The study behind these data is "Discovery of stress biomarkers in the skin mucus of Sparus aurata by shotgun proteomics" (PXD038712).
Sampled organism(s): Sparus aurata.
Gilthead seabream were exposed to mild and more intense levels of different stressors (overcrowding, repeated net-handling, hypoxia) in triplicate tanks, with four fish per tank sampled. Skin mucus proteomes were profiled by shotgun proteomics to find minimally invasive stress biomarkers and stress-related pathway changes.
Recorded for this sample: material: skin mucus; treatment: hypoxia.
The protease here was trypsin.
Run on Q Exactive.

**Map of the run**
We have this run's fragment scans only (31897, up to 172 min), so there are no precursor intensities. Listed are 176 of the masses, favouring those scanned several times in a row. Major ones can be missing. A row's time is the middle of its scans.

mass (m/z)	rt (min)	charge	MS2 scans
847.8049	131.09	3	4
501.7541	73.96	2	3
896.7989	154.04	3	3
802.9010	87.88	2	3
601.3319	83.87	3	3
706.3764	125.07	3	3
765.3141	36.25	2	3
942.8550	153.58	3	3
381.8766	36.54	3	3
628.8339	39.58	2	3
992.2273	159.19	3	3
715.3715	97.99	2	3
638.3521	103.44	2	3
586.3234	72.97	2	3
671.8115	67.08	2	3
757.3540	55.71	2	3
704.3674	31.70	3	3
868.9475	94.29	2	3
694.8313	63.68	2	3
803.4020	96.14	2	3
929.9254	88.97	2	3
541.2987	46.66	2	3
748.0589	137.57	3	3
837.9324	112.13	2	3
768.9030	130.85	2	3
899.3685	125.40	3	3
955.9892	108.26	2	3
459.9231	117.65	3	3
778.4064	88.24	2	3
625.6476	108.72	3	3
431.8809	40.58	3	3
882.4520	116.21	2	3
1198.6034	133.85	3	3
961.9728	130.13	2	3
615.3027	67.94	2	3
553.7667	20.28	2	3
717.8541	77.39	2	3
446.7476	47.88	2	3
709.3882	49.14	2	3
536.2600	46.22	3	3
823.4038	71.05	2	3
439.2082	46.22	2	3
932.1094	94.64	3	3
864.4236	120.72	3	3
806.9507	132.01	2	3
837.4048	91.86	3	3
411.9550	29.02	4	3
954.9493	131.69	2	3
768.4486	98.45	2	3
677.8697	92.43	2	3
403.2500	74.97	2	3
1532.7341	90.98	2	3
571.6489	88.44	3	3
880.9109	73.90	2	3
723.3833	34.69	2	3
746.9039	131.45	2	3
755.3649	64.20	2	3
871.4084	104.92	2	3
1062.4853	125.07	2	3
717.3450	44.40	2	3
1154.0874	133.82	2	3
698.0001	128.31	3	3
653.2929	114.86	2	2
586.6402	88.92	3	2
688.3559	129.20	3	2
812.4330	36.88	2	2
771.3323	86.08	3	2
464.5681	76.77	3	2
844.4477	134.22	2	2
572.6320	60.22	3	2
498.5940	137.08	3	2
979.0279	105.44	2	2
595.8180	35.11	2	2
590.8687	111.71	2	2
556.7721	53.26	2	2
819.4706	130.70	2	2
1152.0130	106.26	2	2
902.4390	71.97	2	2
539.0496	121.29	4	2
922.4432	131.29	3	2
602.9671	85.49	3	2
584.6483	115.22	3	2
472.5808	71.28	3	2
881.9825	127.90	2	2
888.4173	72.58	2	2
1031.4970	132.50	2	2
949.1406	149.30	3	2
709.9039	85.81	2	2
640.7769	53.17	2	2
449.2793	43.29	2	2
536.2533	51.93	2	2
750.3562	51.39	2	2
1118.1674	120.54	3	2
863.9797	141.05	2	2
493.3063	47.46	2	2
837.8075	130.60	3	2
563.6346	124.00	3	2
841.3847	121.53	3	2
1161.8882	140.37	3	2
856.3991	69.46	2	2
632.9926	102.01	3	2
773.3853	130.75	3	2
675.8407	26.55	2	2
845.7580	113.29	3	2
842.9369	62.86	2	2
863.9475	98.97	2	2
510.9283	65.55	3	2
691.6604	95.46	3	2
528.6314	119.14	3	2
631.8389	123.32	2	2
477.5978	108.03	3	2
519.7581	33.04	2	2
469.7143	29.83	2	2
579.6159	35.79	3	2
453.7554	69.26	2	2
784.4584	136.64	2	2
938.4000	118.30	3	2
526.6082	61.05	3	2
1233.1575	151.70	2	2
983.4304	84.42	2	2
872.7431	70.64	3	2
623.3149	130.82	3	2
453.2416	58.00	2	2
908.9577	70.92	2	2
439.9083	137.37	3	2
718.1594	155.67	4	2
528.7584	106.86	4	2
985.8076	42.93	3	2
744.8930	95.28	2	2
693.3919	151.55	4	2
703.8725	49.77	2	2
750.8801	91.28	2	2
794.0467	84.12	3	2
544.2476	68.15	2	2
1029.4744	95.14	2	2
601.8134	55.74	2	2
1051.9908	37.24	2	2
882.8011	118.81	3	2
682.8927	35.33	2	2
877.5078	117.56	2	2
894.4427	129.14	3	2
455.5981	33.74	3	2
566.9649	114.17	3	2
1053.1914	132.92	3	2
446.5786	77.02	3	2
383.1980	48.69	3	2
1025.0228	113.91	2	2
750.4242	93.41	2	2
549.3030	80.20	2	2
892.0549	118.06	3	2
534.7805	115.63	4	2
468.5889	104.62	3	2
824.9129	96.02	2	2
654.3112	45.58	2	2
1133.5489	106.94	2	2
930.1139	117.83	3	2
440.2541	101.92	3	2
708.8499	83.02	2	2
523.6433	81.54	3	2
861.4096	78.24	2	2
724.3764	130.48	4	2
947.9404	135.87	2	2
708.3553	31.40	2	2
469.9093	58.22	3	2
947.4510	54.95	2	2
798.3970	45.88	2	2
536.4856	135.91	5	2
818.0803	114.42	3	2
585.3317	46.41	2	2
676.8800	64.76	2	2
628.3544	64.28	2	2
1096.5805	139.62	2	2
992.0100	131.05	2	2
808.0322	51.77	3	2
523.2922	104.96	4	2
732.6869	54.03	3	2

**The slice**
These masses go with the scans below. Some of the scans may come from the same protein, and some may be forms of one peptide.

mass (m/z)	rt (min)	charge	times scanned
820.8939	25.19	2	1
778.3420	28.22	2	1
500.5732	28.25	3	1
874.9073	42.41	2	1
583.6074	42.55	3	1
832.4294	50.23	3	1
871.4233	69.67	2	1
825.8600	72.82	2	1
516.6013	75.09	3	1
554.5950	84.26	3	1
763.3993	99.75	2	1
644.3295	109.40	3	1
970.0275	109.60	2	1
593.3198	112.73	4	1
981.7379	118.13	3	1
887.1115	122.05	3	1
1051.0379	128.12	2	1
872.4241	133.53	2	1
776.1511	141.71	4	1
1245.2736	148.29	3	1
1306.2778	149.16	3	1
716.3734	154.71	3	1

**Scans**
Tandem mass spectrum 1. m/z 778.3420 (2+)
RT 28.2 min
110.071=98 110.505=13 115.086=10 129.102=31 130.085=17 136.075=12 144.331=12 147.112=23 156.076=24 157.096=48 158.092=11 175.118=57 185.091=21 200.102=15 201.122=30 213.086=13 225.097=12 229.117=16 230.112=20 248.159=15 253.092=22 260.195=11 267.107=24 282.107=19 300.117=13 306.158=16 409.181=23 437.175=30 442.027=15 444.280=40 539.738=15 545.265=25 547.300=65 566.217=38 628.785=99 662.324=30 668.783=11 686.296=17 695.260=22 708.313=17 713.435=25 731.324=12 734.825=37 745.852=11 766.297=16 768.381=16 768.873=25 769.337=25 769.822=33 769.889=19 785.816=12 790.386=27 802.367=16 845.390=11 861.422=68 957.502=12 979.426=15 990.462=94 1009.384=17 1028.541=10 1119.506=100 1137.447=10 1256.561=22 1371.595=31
Peptide call: SPDHEEAQDQLMR, near certain
From: DnaJ homolog subfamily C member 3 (dnajc3b, A0A671UVA5)
Assigned peaks:
  110.07 imm. H
  157.10 a2+
  158.09 y1-NH3+
  175.12 y1+
  185.09 b2+
  200.10 int AQ
  213.09 int PD
  225.10 int DH-CO
  253.09 int DH
  267.11 int HE
  282.11 b3-H2O+
  300.12 b3+
  306.16 y2+
  409.18 a4+
  437.18 b4+
  547.30 y4+
  566.22 b5+
  628.79 y10++
  662.32 y5+
  686.30 y11++
  695.26 b6+
  734.83 y12++
  766.30 b7+
  769.34 precursor-H2O++
  769.82 precursor-NH3++
  790.39 y6+
  861.42 y7+
  990.46 y8+
  1009.38 b9+
  1119.51 y9+
  1137.45 b10+
  1256.56 y10+
  1371.60 y11+

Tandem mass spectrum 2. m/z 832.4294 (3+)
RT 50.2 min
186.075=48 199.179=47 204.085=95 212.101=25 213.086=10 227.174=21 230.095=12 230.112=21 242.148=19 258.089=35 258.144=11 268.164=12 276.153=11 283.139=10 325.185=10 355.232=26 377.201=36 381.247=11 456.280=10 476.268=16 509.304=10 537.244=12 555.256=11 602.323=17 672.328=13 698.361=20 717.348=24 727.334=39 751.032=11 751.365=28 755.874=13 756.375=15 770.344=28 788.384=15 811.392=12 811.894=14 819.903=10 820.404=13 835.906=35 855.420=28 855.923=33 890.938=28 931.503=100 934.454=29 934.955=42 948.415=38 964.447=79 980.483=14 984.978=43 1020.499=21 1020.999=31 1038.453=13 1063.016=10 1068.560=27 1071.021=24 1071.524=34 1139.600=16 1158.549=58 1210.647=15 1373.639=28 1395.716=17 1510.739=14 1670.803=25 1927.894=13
Peptide call: LLQTATSAAQDGQAAHPTGTVVTEK, near certain
From: Signal transducer and activator of transcription (STAT3, A0A671XUB0)
Assigned peaks:
  199.18 a2+
  212.10 int SAA-H2O
  227.17 b2+
  230.11 int SAA
  258.14 y2-H2O+
  276.15 y2+
  355.23 b3+
  377.20 y3+
  456.28 b4+
  476.27 y4+
  509.30 b5-H2O+
  698.36 y14++
  755.87 y15++
  756.38 y15++ 13C
  811.39 y16-NH3++
  811.89 y16-NH3++ 13C
  819.90 y16++
  820.40 y16++ 13C
  855.42 y17++
  855.92 y17++ 13C
  890.94 y18++
  931.50 y9+
  934.45 y19++
  934.96 y19++ 13C
  984.98 y20++
  1020.50 y21++
  1021.00 y21++ 13C
  1068.56 y10+
  1071.02 y22++
  1071.52 y22++ 13C
  1139.60 y11+
  1395.72 y14+
  1510.74 y15+

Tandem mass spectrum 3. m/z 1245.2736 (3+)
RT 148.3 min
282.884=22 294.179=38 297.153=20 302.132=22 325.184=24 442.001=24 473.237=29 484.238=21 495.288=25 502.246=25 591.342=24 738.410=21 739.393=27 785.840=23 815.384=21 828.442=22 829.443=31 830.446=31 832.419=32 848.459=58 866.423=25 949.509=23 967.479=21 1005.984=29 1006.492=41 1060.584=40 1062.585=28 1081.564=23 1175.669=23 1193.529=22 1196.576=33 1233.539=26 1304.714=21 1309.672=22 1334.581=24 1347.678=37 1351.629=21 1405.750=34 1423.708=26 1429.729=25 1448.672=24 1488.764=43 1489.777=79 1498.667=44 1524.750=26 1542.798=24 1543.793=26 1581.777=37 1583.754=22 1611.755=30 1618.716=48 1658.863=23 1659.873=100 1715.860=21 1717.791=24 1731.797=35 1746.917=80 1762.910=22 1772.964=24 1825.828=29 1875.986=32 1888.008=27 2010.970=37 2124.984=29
Peptide call: YPSDPEHWTGLGALSLALDEGTNLDSQQFTTTIR, very likely
From: FERM domain-containing protein 8 (FRMD8, A0A671U5U7)
Assigned peaks:
  591.34 y5+
  738.41 y6+
  848.46 y7-H2O+
  1081.56 y9+
  1196.58 y10+
  1309.67 y11+
  1423.71 y12+
  1498.67 b28++
  1524.75 y13+
  1581.78 y14+
  1611.76 b15+
  1825.83 y16+

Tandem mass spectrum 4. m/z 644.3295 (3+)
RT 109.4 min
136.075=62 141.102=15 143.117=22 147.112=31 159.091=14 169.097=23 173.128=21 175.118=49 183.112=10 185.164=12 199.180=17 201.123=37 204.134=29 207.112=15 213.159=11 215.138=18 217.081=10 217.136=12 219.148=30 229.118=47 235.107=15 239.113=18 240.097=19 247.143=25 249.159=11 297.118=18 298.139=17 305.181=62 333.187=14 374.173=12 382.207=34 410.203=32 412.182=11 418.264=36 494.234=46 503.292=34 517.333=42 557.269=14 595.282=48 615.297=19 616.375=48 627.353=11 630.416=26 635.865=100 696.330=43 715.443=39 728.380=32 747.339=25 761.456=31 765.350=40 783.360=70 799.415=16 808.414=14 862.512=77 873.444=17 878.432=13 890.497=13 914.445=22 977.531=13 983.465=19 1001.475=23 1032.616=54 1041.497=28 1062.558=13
Peptide call: IDLPAENSNSEMIVITGK, near certain
From: Vigilin (HDLBP, A0A671VJ82)
Assigned peaks:
  147.11 y1+
  201.12 a2+
  204.13 y2+
  229.12 b2+
  298.14 int PAE
  305.18 y3+
  374.17 int EMI
  412.18 int PAEN
  418.26 y4+
  517.33 y5+
  630.42 y6+
  761.46 y7+
  890.50 y8+
  977.53 y9+
Probably co-isolated: KLEDEIADSFSTTGFDR, charge 3, m/z 644.31; its peaks: y1+ 175.12, y4+ 494.23, y5+ 595.28, b5+ 615.30, y6+ 696.33, b6+ 728.38, y7+ 783.36, b7+ 799.42, b8+ 914.45, b9+ 1001.48

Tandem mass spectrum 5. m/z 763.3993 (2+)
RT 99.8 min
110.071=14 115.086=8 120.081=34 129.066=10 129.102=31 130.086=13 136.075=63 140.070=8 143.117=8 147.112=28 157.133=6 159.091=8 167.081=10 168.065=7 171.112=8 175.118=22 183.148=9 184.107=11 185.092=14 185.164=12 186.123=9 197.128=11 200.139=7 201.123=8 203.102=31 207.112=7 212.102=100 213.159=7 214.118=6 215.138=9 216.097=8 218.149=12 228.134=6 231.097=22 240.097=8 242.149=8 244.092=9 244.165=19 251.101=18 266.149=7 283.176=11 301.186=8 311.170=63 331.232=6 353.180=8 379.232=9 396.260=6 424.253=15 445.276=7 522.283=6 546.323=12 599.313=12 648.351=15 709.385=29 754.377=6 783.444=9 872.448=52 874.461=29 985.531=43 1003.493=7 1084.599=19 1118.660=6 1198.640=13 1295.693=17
Peptide call: TEPNVLYYTNLAK, near certain
From: DnaJ homolog subfamily C member 3 (dnajc3b, A0A671UVA5)
Assigned peaks:
  129.10 y1-H2O+
  130.09 y1-NH3+
  136.08 imm. Y
  147.11 y1+
  200.14 y2-H2O+
  201.12 y2-NH3+
  203.10 a2+
  218.15 y2+
  231.10 b2+
  311.17 int PNV
  331.23 y3+
  424.25 int PNVL
  445.28 y4+
  546.32 y5+
  648.35 y11++
  709.39 y6+
  872.45 y7+
  985.53 y8+
  1084.60 y9+
  1198.64 y10+
  1295.69 y11+

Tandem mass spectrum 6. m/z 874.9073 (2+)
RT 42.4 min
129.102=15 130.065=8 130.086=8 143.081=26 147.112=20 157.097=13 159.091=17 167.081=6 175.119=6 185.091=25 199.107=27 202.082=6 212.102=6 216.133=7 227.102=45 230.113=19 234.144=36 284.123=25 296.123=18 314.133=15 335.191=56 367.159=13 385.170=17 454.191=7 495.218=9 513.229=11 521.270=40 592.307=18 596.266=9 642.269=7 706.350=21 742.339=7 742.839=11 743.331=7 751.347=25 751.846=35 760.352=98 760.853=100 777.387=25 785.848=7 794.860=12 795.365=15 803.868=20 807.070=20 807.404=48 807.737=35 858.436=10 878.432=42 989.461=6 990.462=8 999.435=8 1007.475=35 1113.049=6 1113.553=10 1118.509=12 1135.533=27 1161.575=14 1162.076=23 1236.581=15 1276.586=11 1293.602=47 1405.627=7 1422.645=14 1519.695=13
Peptide call: AASPEGTQETANAWTSK, near certain
From: Vigilin (HDLBP, A0A671VJ82)
Assigned peaks:
  129.10 y1-H2O+
  130.09 y1-NH3+
  143.08 b2+
  147.11 y1+
  157.10 int SP-CO
  159.09 imm. W
  167.08 int SP-H2O
  185.09 int SP
  199.11 int PE-CO
  212.10 b3-H2O+
  216.13 y2-H2O+
  227.10 int PE
  230.11 b3+
  234.14 y2+
  284.12 int PEG
  296.12 int SPE-H2O
  314.13 int SPE
  335.19 y3+
  385.17 int ASPE
  495.22 b6-H2O+
  513.23 b6+
  521.27 y4+
  592.31 y5+
  596.27 b7-H2O+
  642.27 int PEGTQE
  706.35 y6+
  742.34 b8+
  751.35 y14-H2O++
  751.85 y14-NH3++
  760.35 y14++
  760.85 y14++ 13C
  777.39 y7+
  794.86 y15-H2O++
  795.37 y15-H2O++ 13C
  803.87 y15++
  878.43 y8+
  989.46 y9-H2O+
  990.46 y9-H2O+ 13C
  1007.48 y9+
  1118.51 y10-NH3+
  1135.53 y10+
  1236.58 y11+
  1276.59 y12-NH3+
  1293.60 y12+
  1405.63 y13-NH3+
  1422.65 y13+
  1519.70 y14+

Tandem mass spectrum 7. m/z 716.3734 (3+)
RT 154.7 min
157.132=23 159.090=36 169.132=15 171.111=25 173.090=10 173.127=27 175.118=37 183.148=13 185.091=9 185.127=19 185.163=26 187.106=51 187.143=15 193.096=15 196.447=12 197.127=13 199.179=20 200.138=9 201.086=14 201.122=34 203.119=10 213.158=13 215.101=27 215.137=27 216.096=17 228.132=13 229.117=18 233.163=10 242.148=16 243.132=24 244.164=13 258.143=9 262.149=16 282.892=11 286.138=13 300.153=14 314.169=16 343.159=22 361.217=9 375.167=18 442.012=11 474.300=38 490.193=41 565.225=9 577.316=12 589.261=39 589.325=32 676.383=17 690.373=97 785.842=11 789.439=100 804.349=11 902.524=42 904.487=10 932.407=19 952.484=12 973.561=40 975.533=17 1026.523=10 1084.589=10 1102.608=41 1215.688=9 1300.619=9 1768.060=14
Peptide call: DVQM[+15.9949]VQSQIEAIVTDLVSR, near certain
From: Vigilin (HDLBP, A0A671VJ82)
Assigned peaks:
  157.13 int AI-CO
  173.09 int EA-CO
  173.13 int VT-CO
  175.12 y1+
  185.13 int AI
  185.16 int IV-CO
  187.11 a2+
  200.14 int VQ-CO
  201.09 int EA
  201.12 int VT
  213.16 int IV
  215.10 b2+
  215.14 int IE-CO
  216.10 int QS
  228.13 int VQ
  229.12 int DL
  242.15 int QI
  243.13 int IE
  262.15 y2+
  314.17 int IEA
  343.16 b3+
  361.22 y3+
  375.17 int VQM[+15.9949]
  474.30 y4+
  490.19 b4+
  589.26 b5+
  589.33 y5+
  690.37 y6+
  789.44 y7+
  804.35 b7+
  902.52 y8+
  932.41 b8+
  973.56 y9+
  1084.59 y10-H2O+
  1102.61 y10+
  1215.69 y11+

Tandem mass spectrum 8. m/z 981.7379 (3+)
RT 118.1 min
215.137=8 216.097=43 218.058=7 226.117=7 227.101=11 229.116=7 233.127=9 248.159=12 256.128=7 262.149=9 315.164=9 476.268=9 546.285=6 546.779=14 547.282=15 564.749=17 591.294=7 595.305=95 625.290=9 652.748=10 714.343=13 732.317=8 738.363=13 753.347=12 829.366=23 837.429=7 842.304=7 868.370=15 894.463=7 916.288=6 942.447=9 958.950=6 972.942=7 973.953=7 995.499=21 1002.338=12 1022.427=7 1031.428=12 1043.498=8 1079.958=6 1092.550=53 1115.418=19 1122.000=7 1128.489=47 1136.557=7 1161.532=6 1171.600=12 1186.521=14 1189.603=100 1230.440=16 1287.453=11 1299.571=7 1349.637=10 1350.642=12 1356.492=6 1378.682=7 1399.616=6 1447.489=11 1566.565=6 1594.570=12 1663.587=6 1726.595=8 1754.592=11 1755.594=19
Peptide call: SQVC[+57.0215]DDHC[+57.0215]IDGC[+57.0215]FC[+57.0215]PPGTVFDDITK, near certain
From: VWFD domain-containing protein (A0A671WTC0)
Assigned peaks:
  216.10 b2+
  218.06 int GC[+57.0215]
  229.12 int ID
  248.16 y2+
  256.13 int PGT
  315.16 b3+
  476.27 y4+
  546.78 y10++
  547.28 y10++ 13C
  591.29 y5+
  595.31 y11++
  738.36 y6+
  837.43 y7+
  842.30 b7+
  995.50 y9+
  1002.34 b8+
  1092.55 y10+
  1115.42 b9+
  1171.60 y11-H2O+
  1189.60 y11+
  1230.44 b10+
  1287.45 b11+
  1349.64 y12+
  1350.64 y12+ 13C
  1447.49 b12+
  1566.57 a13+
  1594.57 b13+
  1726.60 a14+
  1754.59 b14+
  1755.59 b14+ 13C
Probably co-isolated: ITASEALAHPYFAQYHDPDDEPEAEPYDQSFESR, charge 4, m/z 982.18; its peaks: b2+ 215.14, y2+ 262.15, y5+ 625.29, y6+ 753.35, y7+ 868.37, b9+ 894.46, y9+ 1128.49

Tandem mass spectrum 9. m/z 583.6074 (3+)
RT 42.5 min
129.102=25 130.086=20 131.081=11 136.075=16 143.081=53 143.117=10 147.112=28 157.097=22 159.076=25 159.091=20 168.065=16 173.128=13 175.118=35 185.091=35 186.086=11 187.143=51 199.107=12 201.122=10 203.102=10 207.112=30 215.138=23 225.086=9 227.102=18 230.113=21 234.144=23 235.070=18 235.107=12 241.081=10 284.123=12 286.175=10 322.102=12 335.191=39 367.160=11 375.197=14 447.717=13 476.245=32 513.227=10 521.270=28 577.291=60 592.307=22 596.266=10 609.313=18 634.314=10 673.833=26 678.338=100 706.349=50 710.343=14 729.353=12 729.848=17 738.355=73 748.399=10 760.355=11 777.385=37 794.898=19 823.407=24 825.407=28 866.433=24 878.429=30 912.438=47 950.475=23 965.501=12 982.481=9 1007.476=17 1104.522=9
The same neutral mass as scan 6, in a different charge state and at about the same time. Recurring here: that scan's y3+, y4+, y5+, y6+, y7+, y8+, y9+ and y14++.
Peptide call: AASPEGTQETANAWTSK, near certain
From: Vigilin (HDLBP, A0A671VJ82)
Assigned peaks:
  129.10 y1-H2O+
  130.09 y1-NH3+
  143.08 b2+
  147.11 y1+
  159.09 imm. W
  230.11 b3+
  234.14 y2+
  284.12 int PEG
  335.19 y3+
  513.23 b6+
  521.27 y4+
  592.31 y5+
  596.27 b7-H2O+
  706.35 y6+
  760.36 y14++
  777.39 y7+
  878.43 y8+
  1007.48 y9+

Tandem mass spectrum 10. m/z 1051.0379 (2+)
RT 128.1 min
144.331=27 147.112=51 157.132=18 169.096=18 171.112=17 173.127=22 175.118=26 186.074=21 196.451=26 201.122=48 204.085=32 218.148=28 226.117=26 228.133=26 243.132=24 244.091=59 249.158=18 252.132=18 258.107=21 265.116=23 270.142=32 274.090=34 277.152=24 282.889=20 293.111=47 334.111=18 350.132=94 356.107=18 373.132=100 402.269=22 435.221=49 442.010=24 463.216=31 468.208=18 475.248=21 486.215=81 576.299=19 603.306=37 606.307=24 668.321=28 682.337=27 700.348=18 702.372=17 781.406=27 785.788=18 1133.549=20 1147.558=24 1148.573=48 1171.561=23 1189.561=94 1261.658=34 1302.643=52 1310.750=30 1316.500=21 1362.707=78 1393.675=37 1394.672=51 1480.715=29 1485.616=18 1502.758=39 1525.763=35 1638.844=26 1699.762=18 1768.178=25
Peptide call: DQELITVIGTEEAVQEAQK, near certain
From: Vigilin (HDLBP, A0A671VJ82)
Assigned peaks:
  147.11 y1+
  244.09 b2+
  356.11 b3-NH3+
  373.13 b3+
  468.21 b4-H2O+
  475.25 y4+
  486.22 b4+
  603.31 y5+
  682.34 b6-H2O+
  700.35 b6+
  702.37 y6+
  781.41 b7-H2O+
  1171.56 y11-H2O+
  1189.56 y11+
  1302.64 y12+
  1502.76 y14+

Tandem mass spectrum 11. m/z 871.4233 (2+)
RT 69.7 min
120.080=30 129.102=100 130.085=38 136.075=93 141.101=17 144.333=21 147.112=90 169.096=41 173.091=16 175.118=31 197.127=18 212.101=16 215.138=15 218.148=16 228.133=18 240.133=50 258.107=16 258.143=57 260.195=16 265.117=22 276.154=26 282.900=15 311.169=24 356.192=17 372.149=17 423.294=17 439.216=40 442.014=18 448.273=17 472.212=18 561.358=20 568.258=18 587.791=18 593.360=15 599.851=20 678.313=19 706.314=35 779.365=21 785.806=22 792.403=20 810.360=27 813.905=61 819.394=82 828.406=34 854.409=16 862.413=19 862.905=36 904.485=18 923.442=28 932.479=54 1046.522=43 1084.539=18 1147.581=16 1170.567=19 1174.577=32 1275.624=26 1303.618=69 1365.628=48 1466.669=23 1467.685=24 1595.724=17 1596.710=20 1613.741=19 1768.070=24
Peptide call: DRAEAYILNQEYEK, near certain
From: DnaJ homolog subfamily C member 3 (dnajc3b, A0A671UVA5)
Assigned peaks:
  129.10 y1-H2O+
  130.09 y1-NH3+
  136.08 imm. Y
  147.11 y1+
  228.13 int LN
  258.11 int QE
  258.14 y2-H2O+
  276.15 y2+
  356.19 int LNQ
  372.15 int NQE
  439.22 y3+
  472.21 b4+
  568.26 y4+
  587.79 b10++
  678.31 a6+
  706.31 b6+
  810.36 y6+
  813.91 y13++
  819.39 b7+
  862.41 precursor-H2O++
  862.91 precursor-NH3++
  904.49 a8+
  923.44 y7+
  932.48 b8+
  1046.52 b9+
  1174.58 b10+
  1275.62 a11+
  1303.62 b11+
  1595.72 b13+

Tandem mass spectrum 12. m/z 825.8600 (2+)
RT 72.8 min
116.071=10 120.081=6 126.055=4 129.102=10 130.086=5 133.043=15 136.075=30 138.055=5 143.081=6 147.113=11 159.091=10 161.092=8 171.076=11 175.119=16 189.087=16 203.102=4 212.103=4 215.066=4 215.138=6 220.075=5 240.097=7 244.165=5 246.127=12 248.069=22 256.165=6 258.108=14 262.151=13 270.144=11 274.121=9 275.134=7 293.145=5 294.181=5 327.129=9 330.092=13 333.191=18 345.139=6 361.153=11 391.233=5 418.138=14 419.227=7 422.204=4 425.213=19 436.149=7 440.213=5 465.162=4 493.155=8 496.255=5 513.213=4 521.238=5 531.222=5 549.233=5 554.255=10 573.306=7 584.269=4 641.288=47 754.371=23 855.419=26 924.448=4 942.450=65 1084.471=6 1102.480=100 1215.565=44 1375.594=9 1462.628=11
Peptide call: STSC[+57.0215]LC[+57.0215]STISEYSR, near certain
From: VWFD domain-containing protein (A0A671WTC0)
Assigned peaks:
  133.04 imm. C(cam)
  136.08 imm. Y
  161.09 a2+
  171.08 b2-H2O+
  175.12 y1+
  189.09 b2+
  215.14 int TI
  220.08 int SC[+57.0215]-CO
  246.13 int C[+57.0215]L-CO
  248.07 int SC[+57.0215]
  258.11 b3-H2O+
  262.15 y2+
  274.12 int C[+57.0215]L
  361.15 int SC[+57.0215]L
  418.14 b4-H2O+
  425.21 y3+
  436.15 b4+
  521.24 a5+
  531.22 b5-H2O+
  549.23 b5+
  554.26 y4+
  641.29 y5+
  754.37 y6+
  855.42 y7+
  924.45 y8-H2O+
  942.45 y8+
  1084.47 y9-H2O+
  1102.48 y9+
  1215.57 y10+
  1375.59 y11+
  1462.63 y12+

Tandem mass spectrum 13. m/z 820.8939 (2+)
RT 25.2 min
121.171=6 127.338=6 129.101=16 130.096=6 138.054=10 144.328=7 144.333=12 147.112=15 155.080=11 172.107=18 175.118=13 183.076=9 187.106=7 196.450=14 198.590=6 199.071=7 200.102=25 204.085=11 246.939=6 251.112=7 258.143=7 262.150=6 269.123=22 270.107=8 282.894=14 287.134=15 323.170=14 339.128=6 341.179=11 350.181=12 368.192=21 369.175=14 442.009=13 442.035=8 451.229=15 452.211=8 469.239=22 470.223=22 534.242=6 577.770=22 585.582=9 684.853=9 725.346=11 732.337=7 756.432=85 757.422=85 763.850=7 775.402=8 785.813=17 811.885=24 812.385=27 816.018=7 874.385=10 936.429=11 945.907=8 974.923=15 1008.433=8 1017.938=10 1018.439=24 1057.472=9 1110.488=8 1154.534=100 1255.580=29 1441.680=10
Peptide call: QASVTPSSSATSSTAMK, very likely
From: Sperm antigen with calponin homology and coiled-coil domains 1 (SPECC1, A0A671YGS5)
Assigned peaks:
  129.10 y1-H2O+
  147.11 y1+
  172.11 a2+
  183.08 b2-NH3+
  187.11 int SV
  200.10 b2+
  258.14 int ASV
  269.12 b3-H2O+
  270.11 b3-NH3+
  287.13 b3+
  368.19 b4-H2O+
  369.18 b4-NH3+
  469.24 b5-H2O+
  470.22 b5-NH3+
  577.77 y12++
  725.35 y7+
  811.89 precursor-H2O++
  812.39 precursor-NH3++
  1057.47 y11+
  1154.53 y12+
  1255.58 y13+
  1441.68 y15+

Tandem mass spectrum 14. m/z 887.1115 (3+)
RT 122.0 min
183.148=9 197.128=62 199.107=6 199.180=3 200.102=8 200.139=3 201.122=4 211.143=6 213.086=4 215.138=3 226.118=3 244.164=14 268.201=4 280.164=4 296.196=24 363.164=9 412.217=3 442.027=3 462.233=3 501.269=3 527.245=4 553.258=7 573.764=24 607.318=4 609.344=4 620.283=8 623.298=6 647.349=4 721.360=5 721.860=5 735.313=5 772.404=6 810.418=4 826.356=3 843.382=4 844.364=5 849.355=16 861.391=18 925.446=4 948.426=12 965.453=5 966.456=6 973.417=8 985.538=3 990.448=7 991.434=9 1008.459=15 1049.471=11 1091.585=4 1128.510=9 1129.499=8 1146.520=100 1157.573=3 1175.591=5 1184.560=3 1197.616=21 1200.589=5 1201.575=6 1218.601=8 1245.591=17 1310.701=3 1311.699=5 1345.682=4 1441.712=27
Peptide call: LTR[+0.9840]ESGTDFPIPVVPTVNDNETEK, very likely
From: Septin-type G domain-containing protein (septin4b, A0A671WZY4)
Assigned peaks:
  183.15 int PI-CO
  197.13 b2-H2O+
  199.11 int PT
  201.12 int TV
  211.14 int PI
  215.14 b2+
  296.20 int PVV
  412.22 int PTVN
  501.27 b4+
  527.25 int PTVND
  553.26 b10++
  573.76 y10++
  620.28 y5+
  623.30 y11++
  721.36 y13++
  721.86 y13++ 13C
  735.31 y6+
  843.38 b8-H2O+
  844.36 b8-NH3+
  849.36 y7+
  861.39 b8+
  948.43 y8+
  990.45 b9-H2O+
  991.43 b9-NH3+
  1008.46 b9+
  1049.47 y9+
  1128.51 y10-H2O+
  1129.50 y10-NH3+
  1146.52 y10+
  1200.59 b11-H2O+
  1201.58 b11-NH3+
  1218.60 b11+
  1245.59 y11+
  1441.71 y13+

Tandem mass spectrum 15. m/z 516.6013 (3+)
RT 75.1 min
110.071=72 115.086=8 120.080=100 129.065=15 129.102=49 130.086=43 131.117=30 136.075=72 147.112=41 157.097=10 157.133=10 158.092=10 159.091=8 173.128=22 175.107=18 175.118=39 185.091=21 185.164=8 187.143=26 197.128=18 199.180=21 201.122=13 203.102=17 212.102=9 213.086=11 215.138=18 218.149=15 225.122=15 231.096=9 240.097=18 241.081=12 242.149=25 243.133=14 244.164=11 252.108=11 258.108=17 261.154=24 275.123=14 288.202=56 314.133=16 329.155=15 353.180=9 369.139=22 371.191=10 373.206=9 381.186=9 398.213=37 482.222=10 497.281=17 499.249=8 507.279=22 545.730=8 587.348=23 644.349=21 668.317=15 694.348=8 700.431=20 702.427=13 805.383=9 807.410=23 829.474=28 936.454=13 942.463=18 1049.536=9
Peptide call: LQEQLEYFVHNK, near certain
From: 5'-3' exoribonuclease 1 (XRN1, A0A671WIT7)
Assigned peaks:
  110.07 imm. H
  120.08 imm. F
  129.10 y1-H2O+
  130.09 y1-NH3+
  136.08 imm. Y
  147.11 y1+
  215.14 int LE-CO
  225.12 b2-NH3+
  240.10 int QE-H2O
  242.15 b2+
  243.13 int LE
  252.11 int HN
  258.11 int QE
  261.15 y2+
  353.18 b3-H2O+
  371.19 b3+
  381.19 y3-NH3+
  398.21 y3+
  482.22 b4-NH3+
  497.28 y4+
  499.25 b4+
  644.35 y5+
  807.41 y6+
  936.45 y7+
  1049.54 y8+

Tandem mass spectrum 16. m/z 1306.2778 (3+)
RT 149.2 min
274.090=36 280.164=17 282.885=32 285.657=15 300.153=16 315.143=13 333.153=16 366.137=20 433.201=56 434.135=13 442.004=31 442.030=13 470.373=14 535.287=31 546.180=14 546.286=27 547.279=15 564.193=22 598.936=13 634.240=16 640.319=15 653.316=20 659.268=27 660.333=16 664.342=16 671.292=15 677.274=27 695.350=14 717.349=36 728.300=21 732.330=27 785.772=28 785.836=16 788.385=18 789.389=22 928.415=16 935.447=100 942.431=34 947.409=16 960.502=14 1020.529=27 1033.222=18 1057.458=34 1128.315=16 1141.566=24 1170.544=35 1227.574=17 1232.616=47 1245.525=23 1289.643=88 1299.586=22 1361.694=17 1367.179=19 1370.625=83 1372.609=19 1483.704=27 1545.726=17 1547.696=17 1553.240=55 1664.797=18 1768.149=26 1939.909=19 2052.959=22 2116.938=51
Peptide call: EDSTMILQTGQEIMELDTSGFATQGPTVFAGNIGDNK selected as M+1, toss-up; or EDSTMILQ[+0.9840]TGQEIMELDTSGFATQGPTVFAGNIGDNK, long shot; or EDSTMILQTGQEIMELDTSGFATQ[+0.9840]GPTVFAGNIGDNK, long shot; or EDSTMILQTGQ[+0.9840]EIMELDTSGFATQGPTVFAGNIGDNK, long shot
From: Cleavage and polyadenylation specificity factor subunit 1 (CPSF1, A0A671UN50)
Assigned peaks (top candidate):
  433.20 y4+
  546.18 b5-H2O+
  546.29 y5+
  564.19 b5+
  659.27 b6-H2O+
  660.33 y6+
  677.27 b6+
  717.35 y7+
  788.39 y8+
  789.39 y8+ 13C
  935.45 y9+
  1232.62 y12+
  1289.64 y13+

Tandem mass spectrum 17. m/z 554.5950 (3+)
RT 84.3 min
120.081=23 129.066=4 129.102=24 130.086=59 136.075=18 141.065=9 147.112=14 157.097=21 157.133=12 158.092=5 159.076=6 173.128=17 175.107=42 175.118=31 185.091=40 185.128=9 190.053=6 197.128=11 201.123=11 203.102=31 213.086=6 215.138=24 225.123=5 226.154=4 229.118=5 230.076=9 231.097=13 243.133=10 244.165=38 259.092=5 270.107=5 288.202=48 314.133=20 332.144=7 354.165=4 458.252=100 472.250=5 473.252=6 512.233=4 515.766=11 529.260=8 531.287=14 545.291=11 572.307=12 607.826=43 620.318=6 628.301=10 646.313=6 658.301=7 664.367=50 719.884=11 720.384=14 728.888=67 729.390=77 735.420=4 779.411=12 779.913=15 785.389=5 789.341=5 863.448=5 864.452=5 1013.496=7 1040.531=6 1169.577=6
Peptide call: SLDNVVEDNMSVDPK, very likely
From: Vigilin (HDLBP, A0A671VJ82)
Assigned peaks:
  129.10 y1-H2O+
  130.09 y1-NH3+
  147.11 y1+
  173.13 a2+
  201.12 b2+
  226.15 y2-H2O+
  244.17 y2+
  512.23 b5-NH3+
  529.26 b5+
  545.29 y5+

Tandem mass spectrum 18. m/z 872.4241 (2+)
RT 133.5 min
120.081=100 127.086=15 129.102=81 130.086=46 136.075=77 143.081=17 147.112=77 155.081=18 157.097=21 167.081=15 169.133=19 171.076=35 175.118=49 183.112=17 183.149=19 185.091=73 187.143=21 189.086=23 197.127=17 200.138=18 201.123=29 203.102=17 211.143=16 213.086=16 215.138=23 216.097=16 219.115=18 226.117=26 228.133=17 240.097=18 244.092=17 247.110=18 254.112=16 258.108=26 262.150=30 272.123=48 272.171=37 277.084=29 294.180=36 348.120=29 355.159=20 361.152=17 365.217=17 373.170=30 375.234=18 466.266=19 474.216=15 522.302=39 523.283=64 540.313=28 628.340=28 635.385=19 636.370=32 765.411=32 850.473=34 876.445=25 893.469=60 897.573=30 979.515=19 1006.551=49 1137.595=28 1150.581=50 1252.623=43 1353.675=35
Peptide call: STTTTDMIQEIGTAFK, near certain
From: ATP-dependent (S)-NAD(P)H-hydrate dehydratase (NAXD, A0A671WA51)
Assigned peaks:
  120.08 imm. F
  129.10 y1-H2O+
  130.09 y1-NH3+
  147.11 y1+
  171.08 b2-H2O+
  185.09 int TT-H2O
  189.09 b2+
  203.10 int TT
  240.10 int QE-H2O
  258.11 int QE
  272.12 b3-H2O+
  294.18 y2+
  348.12 int TDM
  365.22 y3+
  373.17 b4-H2O+
  466.27 y4+
  474.22 b5-H2O+
  523.28 y5+
  636.37 y6+
  765.41 y7+
  876.45 y8-NH3+
  893.47 y8+
  1006.55 y9+
  1137.60 y10+
  1252.62 y11+
  1353.68 y12+
Probably co-isolated: M[+15.9949]VNISEQFGPTDMGNESQIFISR, charge 3, m/z 872.74; its peaks: y1+ 175.12, b2+ 247.11, y2+ 262.15, b3+ 361.15, y3+ 375.23, y4+ 522.30, y5+ 635.39, y7+ 850.47, y8+ 979.52, y10+ 1150.58

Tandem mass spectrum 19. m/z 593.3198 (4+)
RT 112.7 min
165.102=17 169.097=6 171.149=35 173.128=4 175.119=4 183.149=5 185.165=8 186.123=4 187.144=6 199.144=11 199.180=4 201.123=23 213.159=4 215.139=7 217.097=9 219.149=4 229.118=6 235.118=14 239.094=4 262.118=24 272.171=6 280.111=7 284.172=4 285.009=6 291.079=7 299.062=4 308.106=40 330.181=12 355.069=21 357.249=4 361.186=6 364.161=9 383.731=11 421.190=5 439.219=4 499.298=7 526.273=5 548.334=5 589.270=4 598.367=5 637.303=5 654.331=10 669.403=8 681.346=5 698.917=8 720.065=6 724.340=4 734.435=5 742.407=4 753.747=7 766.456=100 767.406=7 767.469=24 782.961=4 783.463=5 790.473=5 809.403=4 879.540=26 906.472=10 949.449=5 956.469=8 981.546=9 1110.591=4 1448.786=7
Peptide call: VVFNVPHEPQLETLIQNQHK, very likely
From: 5'-3' exoribonuclease 1 (XRN1, A0A671WIT7)
Assigned peaks:
  171.15 a2+
  199.14 b2+
  284.17 y2+
  526.27 y4+
  637.30 y5-NH3+
  654.33 y5+
  906.47 y15++
  981.55 y8+
  1110.59 y9+
  1448.79 y12+
Probably co-isolated: FC[+57.0215]LPAVLNPR, charge 2, m/z 593.82; its peaks: y1+ 175.12, y2+ 272.17, b2+ 308.11, b3+ 421.19, y4+ 499.30, y5+ 598.37, y6+ 669.40, y7+ 766.46, y8+ 879.54

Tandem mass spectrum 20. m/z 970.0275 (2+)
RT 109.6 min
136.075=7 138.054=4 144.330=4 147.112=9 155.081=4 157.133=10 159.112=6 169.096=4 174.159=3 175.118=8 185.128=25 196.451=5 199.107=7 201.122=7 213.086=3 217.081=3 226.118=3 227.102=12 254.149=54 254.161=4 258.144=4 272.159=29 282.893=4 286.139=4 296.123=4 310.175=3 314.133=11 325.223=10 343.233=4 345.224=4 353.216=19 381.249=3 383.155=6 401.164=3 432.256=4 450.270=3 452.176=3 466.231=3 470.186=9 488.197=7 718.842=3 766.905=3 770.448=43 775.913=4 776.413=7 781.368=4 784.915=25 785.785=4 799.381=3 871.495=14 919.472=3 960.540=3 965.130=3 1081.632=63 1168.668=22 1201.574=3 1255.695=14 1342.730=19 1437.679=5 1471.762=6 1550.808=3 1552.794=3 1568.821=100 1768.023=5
Peptide call: ALSVPESSSPLTPLQSGLR, near certain
From: FAST kinase domain-containing protein 4 (TBRG4, A0A671TVS8)
Assigned peaks:
  157.13 a2+
  175.12 y1+
  185.13 b2+
  199.11 int TP
  201.12 int LS
  217.08 int ES
  227.10 int PE
  254.15 b3-H2O+
  258.14 int SGL
  272.16 b3+
  296.12 int PES-H2O
  314.13 int PES
  345.22 y3+
  353.22 b4-H2O+
  401.16 int PESS
  432.26 y4+
  450.27 b5-H2O+
  488.20 int PESSS
  770.45 y7+
  775.91 y15-H2O++
  776.41 y15-H2O++ 13C
  784.92 y15++
  871.50 y8+
  1081.63 y10+
  1168.67 y11+
  1255.70 y12+
  1342.73 y13+
  1471.76 y14+
  1550.81 y15-H2O+
  1568.82 y15+

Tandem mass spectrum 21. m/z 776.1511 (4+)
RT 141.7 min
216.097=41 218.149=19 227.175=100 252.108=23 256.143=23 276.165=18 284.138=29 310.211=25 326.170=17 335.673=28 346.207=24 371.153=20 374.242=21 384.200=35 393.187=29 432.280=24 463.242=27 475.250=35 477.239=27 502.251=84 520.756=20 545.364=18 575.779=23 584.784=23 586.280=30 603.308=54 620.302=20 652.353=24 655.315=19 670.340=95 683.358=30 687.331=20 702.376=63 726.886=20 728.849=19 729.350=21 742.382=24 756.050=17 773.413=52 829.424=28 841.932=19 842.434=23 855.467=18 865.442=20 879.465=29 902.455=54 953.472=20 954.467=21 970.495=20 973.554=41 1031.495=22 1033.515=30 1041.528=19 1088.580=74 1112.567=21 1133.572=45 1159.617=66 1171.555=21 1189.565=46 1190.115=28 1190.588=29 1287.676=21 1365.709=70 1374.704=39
Compared with scan 10, the neutral mass is about 1000.51 Da heavier. Recurring here: that scan's y4+, y5+, y6+ and y11+.
Peptide call: IIFPTADDKDQELITVIGTEEAVQEAQK, very likely
From: Vigilin (HDLBP, A0A671VJ82)
Assigned peaks:
  227.18 b2+
  346.21 y3+
  374.24 b3+
  475.25 y4+
  586.28 y5-NH3+
  603.31 y5+
  687.33 b12++
  702.38 y6+
  773.41 y7+
  841.93 b15-H2O++
  842.43 b15-H2O++ 13C
  902.46 y8+
  1031.50 y9+
  1171.56 y11-H2O+
  1189.57 y11+
Probably co-isolated: NSPLVSQLSLYDIAHTPGVAADLSHIETR, charge 4, m/z 776.91; its peaks: y2+ 276.17, y6+ 742.38, y7+ 855.47, y8+ 970.50, y9+ 1041.53, y10+ 1112.57, y13+ 1365.71

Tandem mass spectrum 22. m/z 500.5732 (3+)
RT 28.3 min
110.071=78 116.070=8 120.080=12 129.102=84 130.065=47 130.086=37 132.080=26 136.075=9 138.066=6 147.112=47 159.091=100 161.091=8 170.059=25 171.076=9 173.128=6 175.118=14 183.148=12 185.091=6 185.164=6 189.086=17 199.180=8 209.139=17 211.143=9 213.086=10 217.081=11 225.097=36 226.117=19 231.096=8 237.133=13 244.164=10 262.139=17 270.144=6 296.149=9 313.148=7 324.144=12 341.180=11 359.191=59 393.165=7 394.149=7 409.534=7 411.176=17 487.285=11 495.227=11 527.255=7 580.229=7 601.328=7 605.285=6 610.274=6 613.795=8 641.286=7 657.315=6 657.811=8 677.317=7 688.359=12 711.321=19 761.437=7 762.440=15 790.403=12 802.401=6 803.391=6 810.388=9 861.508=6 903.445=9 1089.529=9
Peptide call: WSHWTNSNKPDK, near certain
From: VWFD domain-containing protein (A0A671WTC0)
Assigned peaks:
  110.07 imm. H
  129.10 y1-H2O+
  130.09 y1-NH3+
  147.11 y1+
  159.09 imm. W
  185.09 int PD-CO
  213.09 int PD
  225.10 int SH
  262.14 y2+
  296.15 int HW-CO
  324.14 int HW
  341.18 y3-H2O+
  359.19 y3+
  393.17 b3-H2O+
  409.53 y10+++
  411.18 b3+
  487.29 y4+
  601.33 y5+
  605.29 y10-NH3++
  613.80 y10++
  657.32 y11++
  657.81 y11++ 13C
  688.36 y6+
  802.40 y7+
  903.45 y8+
  1089.53 y9+

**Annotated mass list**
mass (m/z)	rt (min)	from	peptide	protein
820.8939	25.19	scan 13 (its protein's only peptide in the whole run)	QASVTPSSSATSSTAMK	SPECC1 (rests on one peptide)
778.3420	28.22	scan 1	SPDHEEAQDQLMR	dnajc3b
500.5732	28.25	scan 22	WSHWTNSNKPDK	VWFD domain-containing protein (A0A671WTC0)
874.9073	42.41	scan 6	AASPEGTQETANAWTSK	HDLBP
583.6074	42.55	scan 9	AASPEGTQETANAWTSK	HDLBP
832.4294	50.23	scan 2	LLQTATSAAQDGQAAHPTGTVVTEK	STAT3
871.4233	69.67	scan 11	DRAEAYILNQEYEK	dnajc3b
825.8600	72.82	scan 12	STSC[+57.0215]LC[+57.0215]STISEYSR	VWFD domain-containing protein (A0A671WTC0)
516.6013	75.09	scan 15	LQEQLEYFVHNK	XRN1
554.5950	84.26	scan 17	SLDNVVEDNMSVDPK	HDLBP
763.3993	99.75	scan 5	TEPNVLYYTNLAK	dnajc3b
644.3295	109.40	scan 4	IDLPAENSNSEMIVITGK	HDLBP
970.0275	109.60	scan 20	ALSVPESSSPLTPLQSGLR	TBRG4
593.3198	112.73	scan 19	VVFNVPHEPQLETLIQNQHK	XRN1
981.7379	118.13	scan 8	SQVC[+57.0215]DDHC[+57.0215]IDGC[+57.0215]FC[+57.0215]PPGTVFDDITK	VWFD domain-containing protein (A0A671WTC0)
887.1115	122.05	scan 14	LTR[+0.9840]ESGTDFPIPVVPTVNDNETEK	septin4b
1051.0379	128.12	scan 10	DQELITVIGTEEAVQEAQK	HDLBP
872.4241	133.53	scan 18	STTTTDMIQEIGTAFK	NAXD
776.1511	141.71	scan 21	IIFPTADDKDQELITVIGTEEAVQEAQK	HDLBP
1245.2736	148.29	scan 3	YPSDPEHWTGLGALSLALDEGTNLDSQQFTTTIR	FRMD8
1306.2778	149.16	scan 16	EDSTMILQTGQEIMELDTSGFATQGPTVFAGNIGDNK selected as M+1 (uncertain)	CPSF1
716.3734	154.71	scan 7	DVQM[+15.9949]VQSQIEAIVTDLVSR	HDLBP

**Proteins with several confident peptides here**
- Scans 1, 5 and 11: 3 peptides of DnaJ homolog subfamily C member 3 (dnajc3b, A0A671UVA5). These scans cover residues 136-148, 295-307 and 343-356 of its 498 residues.
- Scans 4, 6, 7, 9, 10, 17 and 21: 6 peptides of Vigilin (HDLBP, A0A671VJ82). These scans cover residues 55-71, 420-438, 619-636, 765-792 and 800-814 of its 1274 residues.
- Scans 8, 12 and 22: 3 peptides of VWFD domain-containing protein (A0A671WTC0). These scans cover residues 231-244, 289-313 and 1232-1243 of its 1322 residues.
- Scans 15 and 19: 2 peptides of 5'-3' exoribonuclease 1 (XRN1, A0A671WIT7). These scans cover residues 143-154 and 869-888 of its 1658 residues.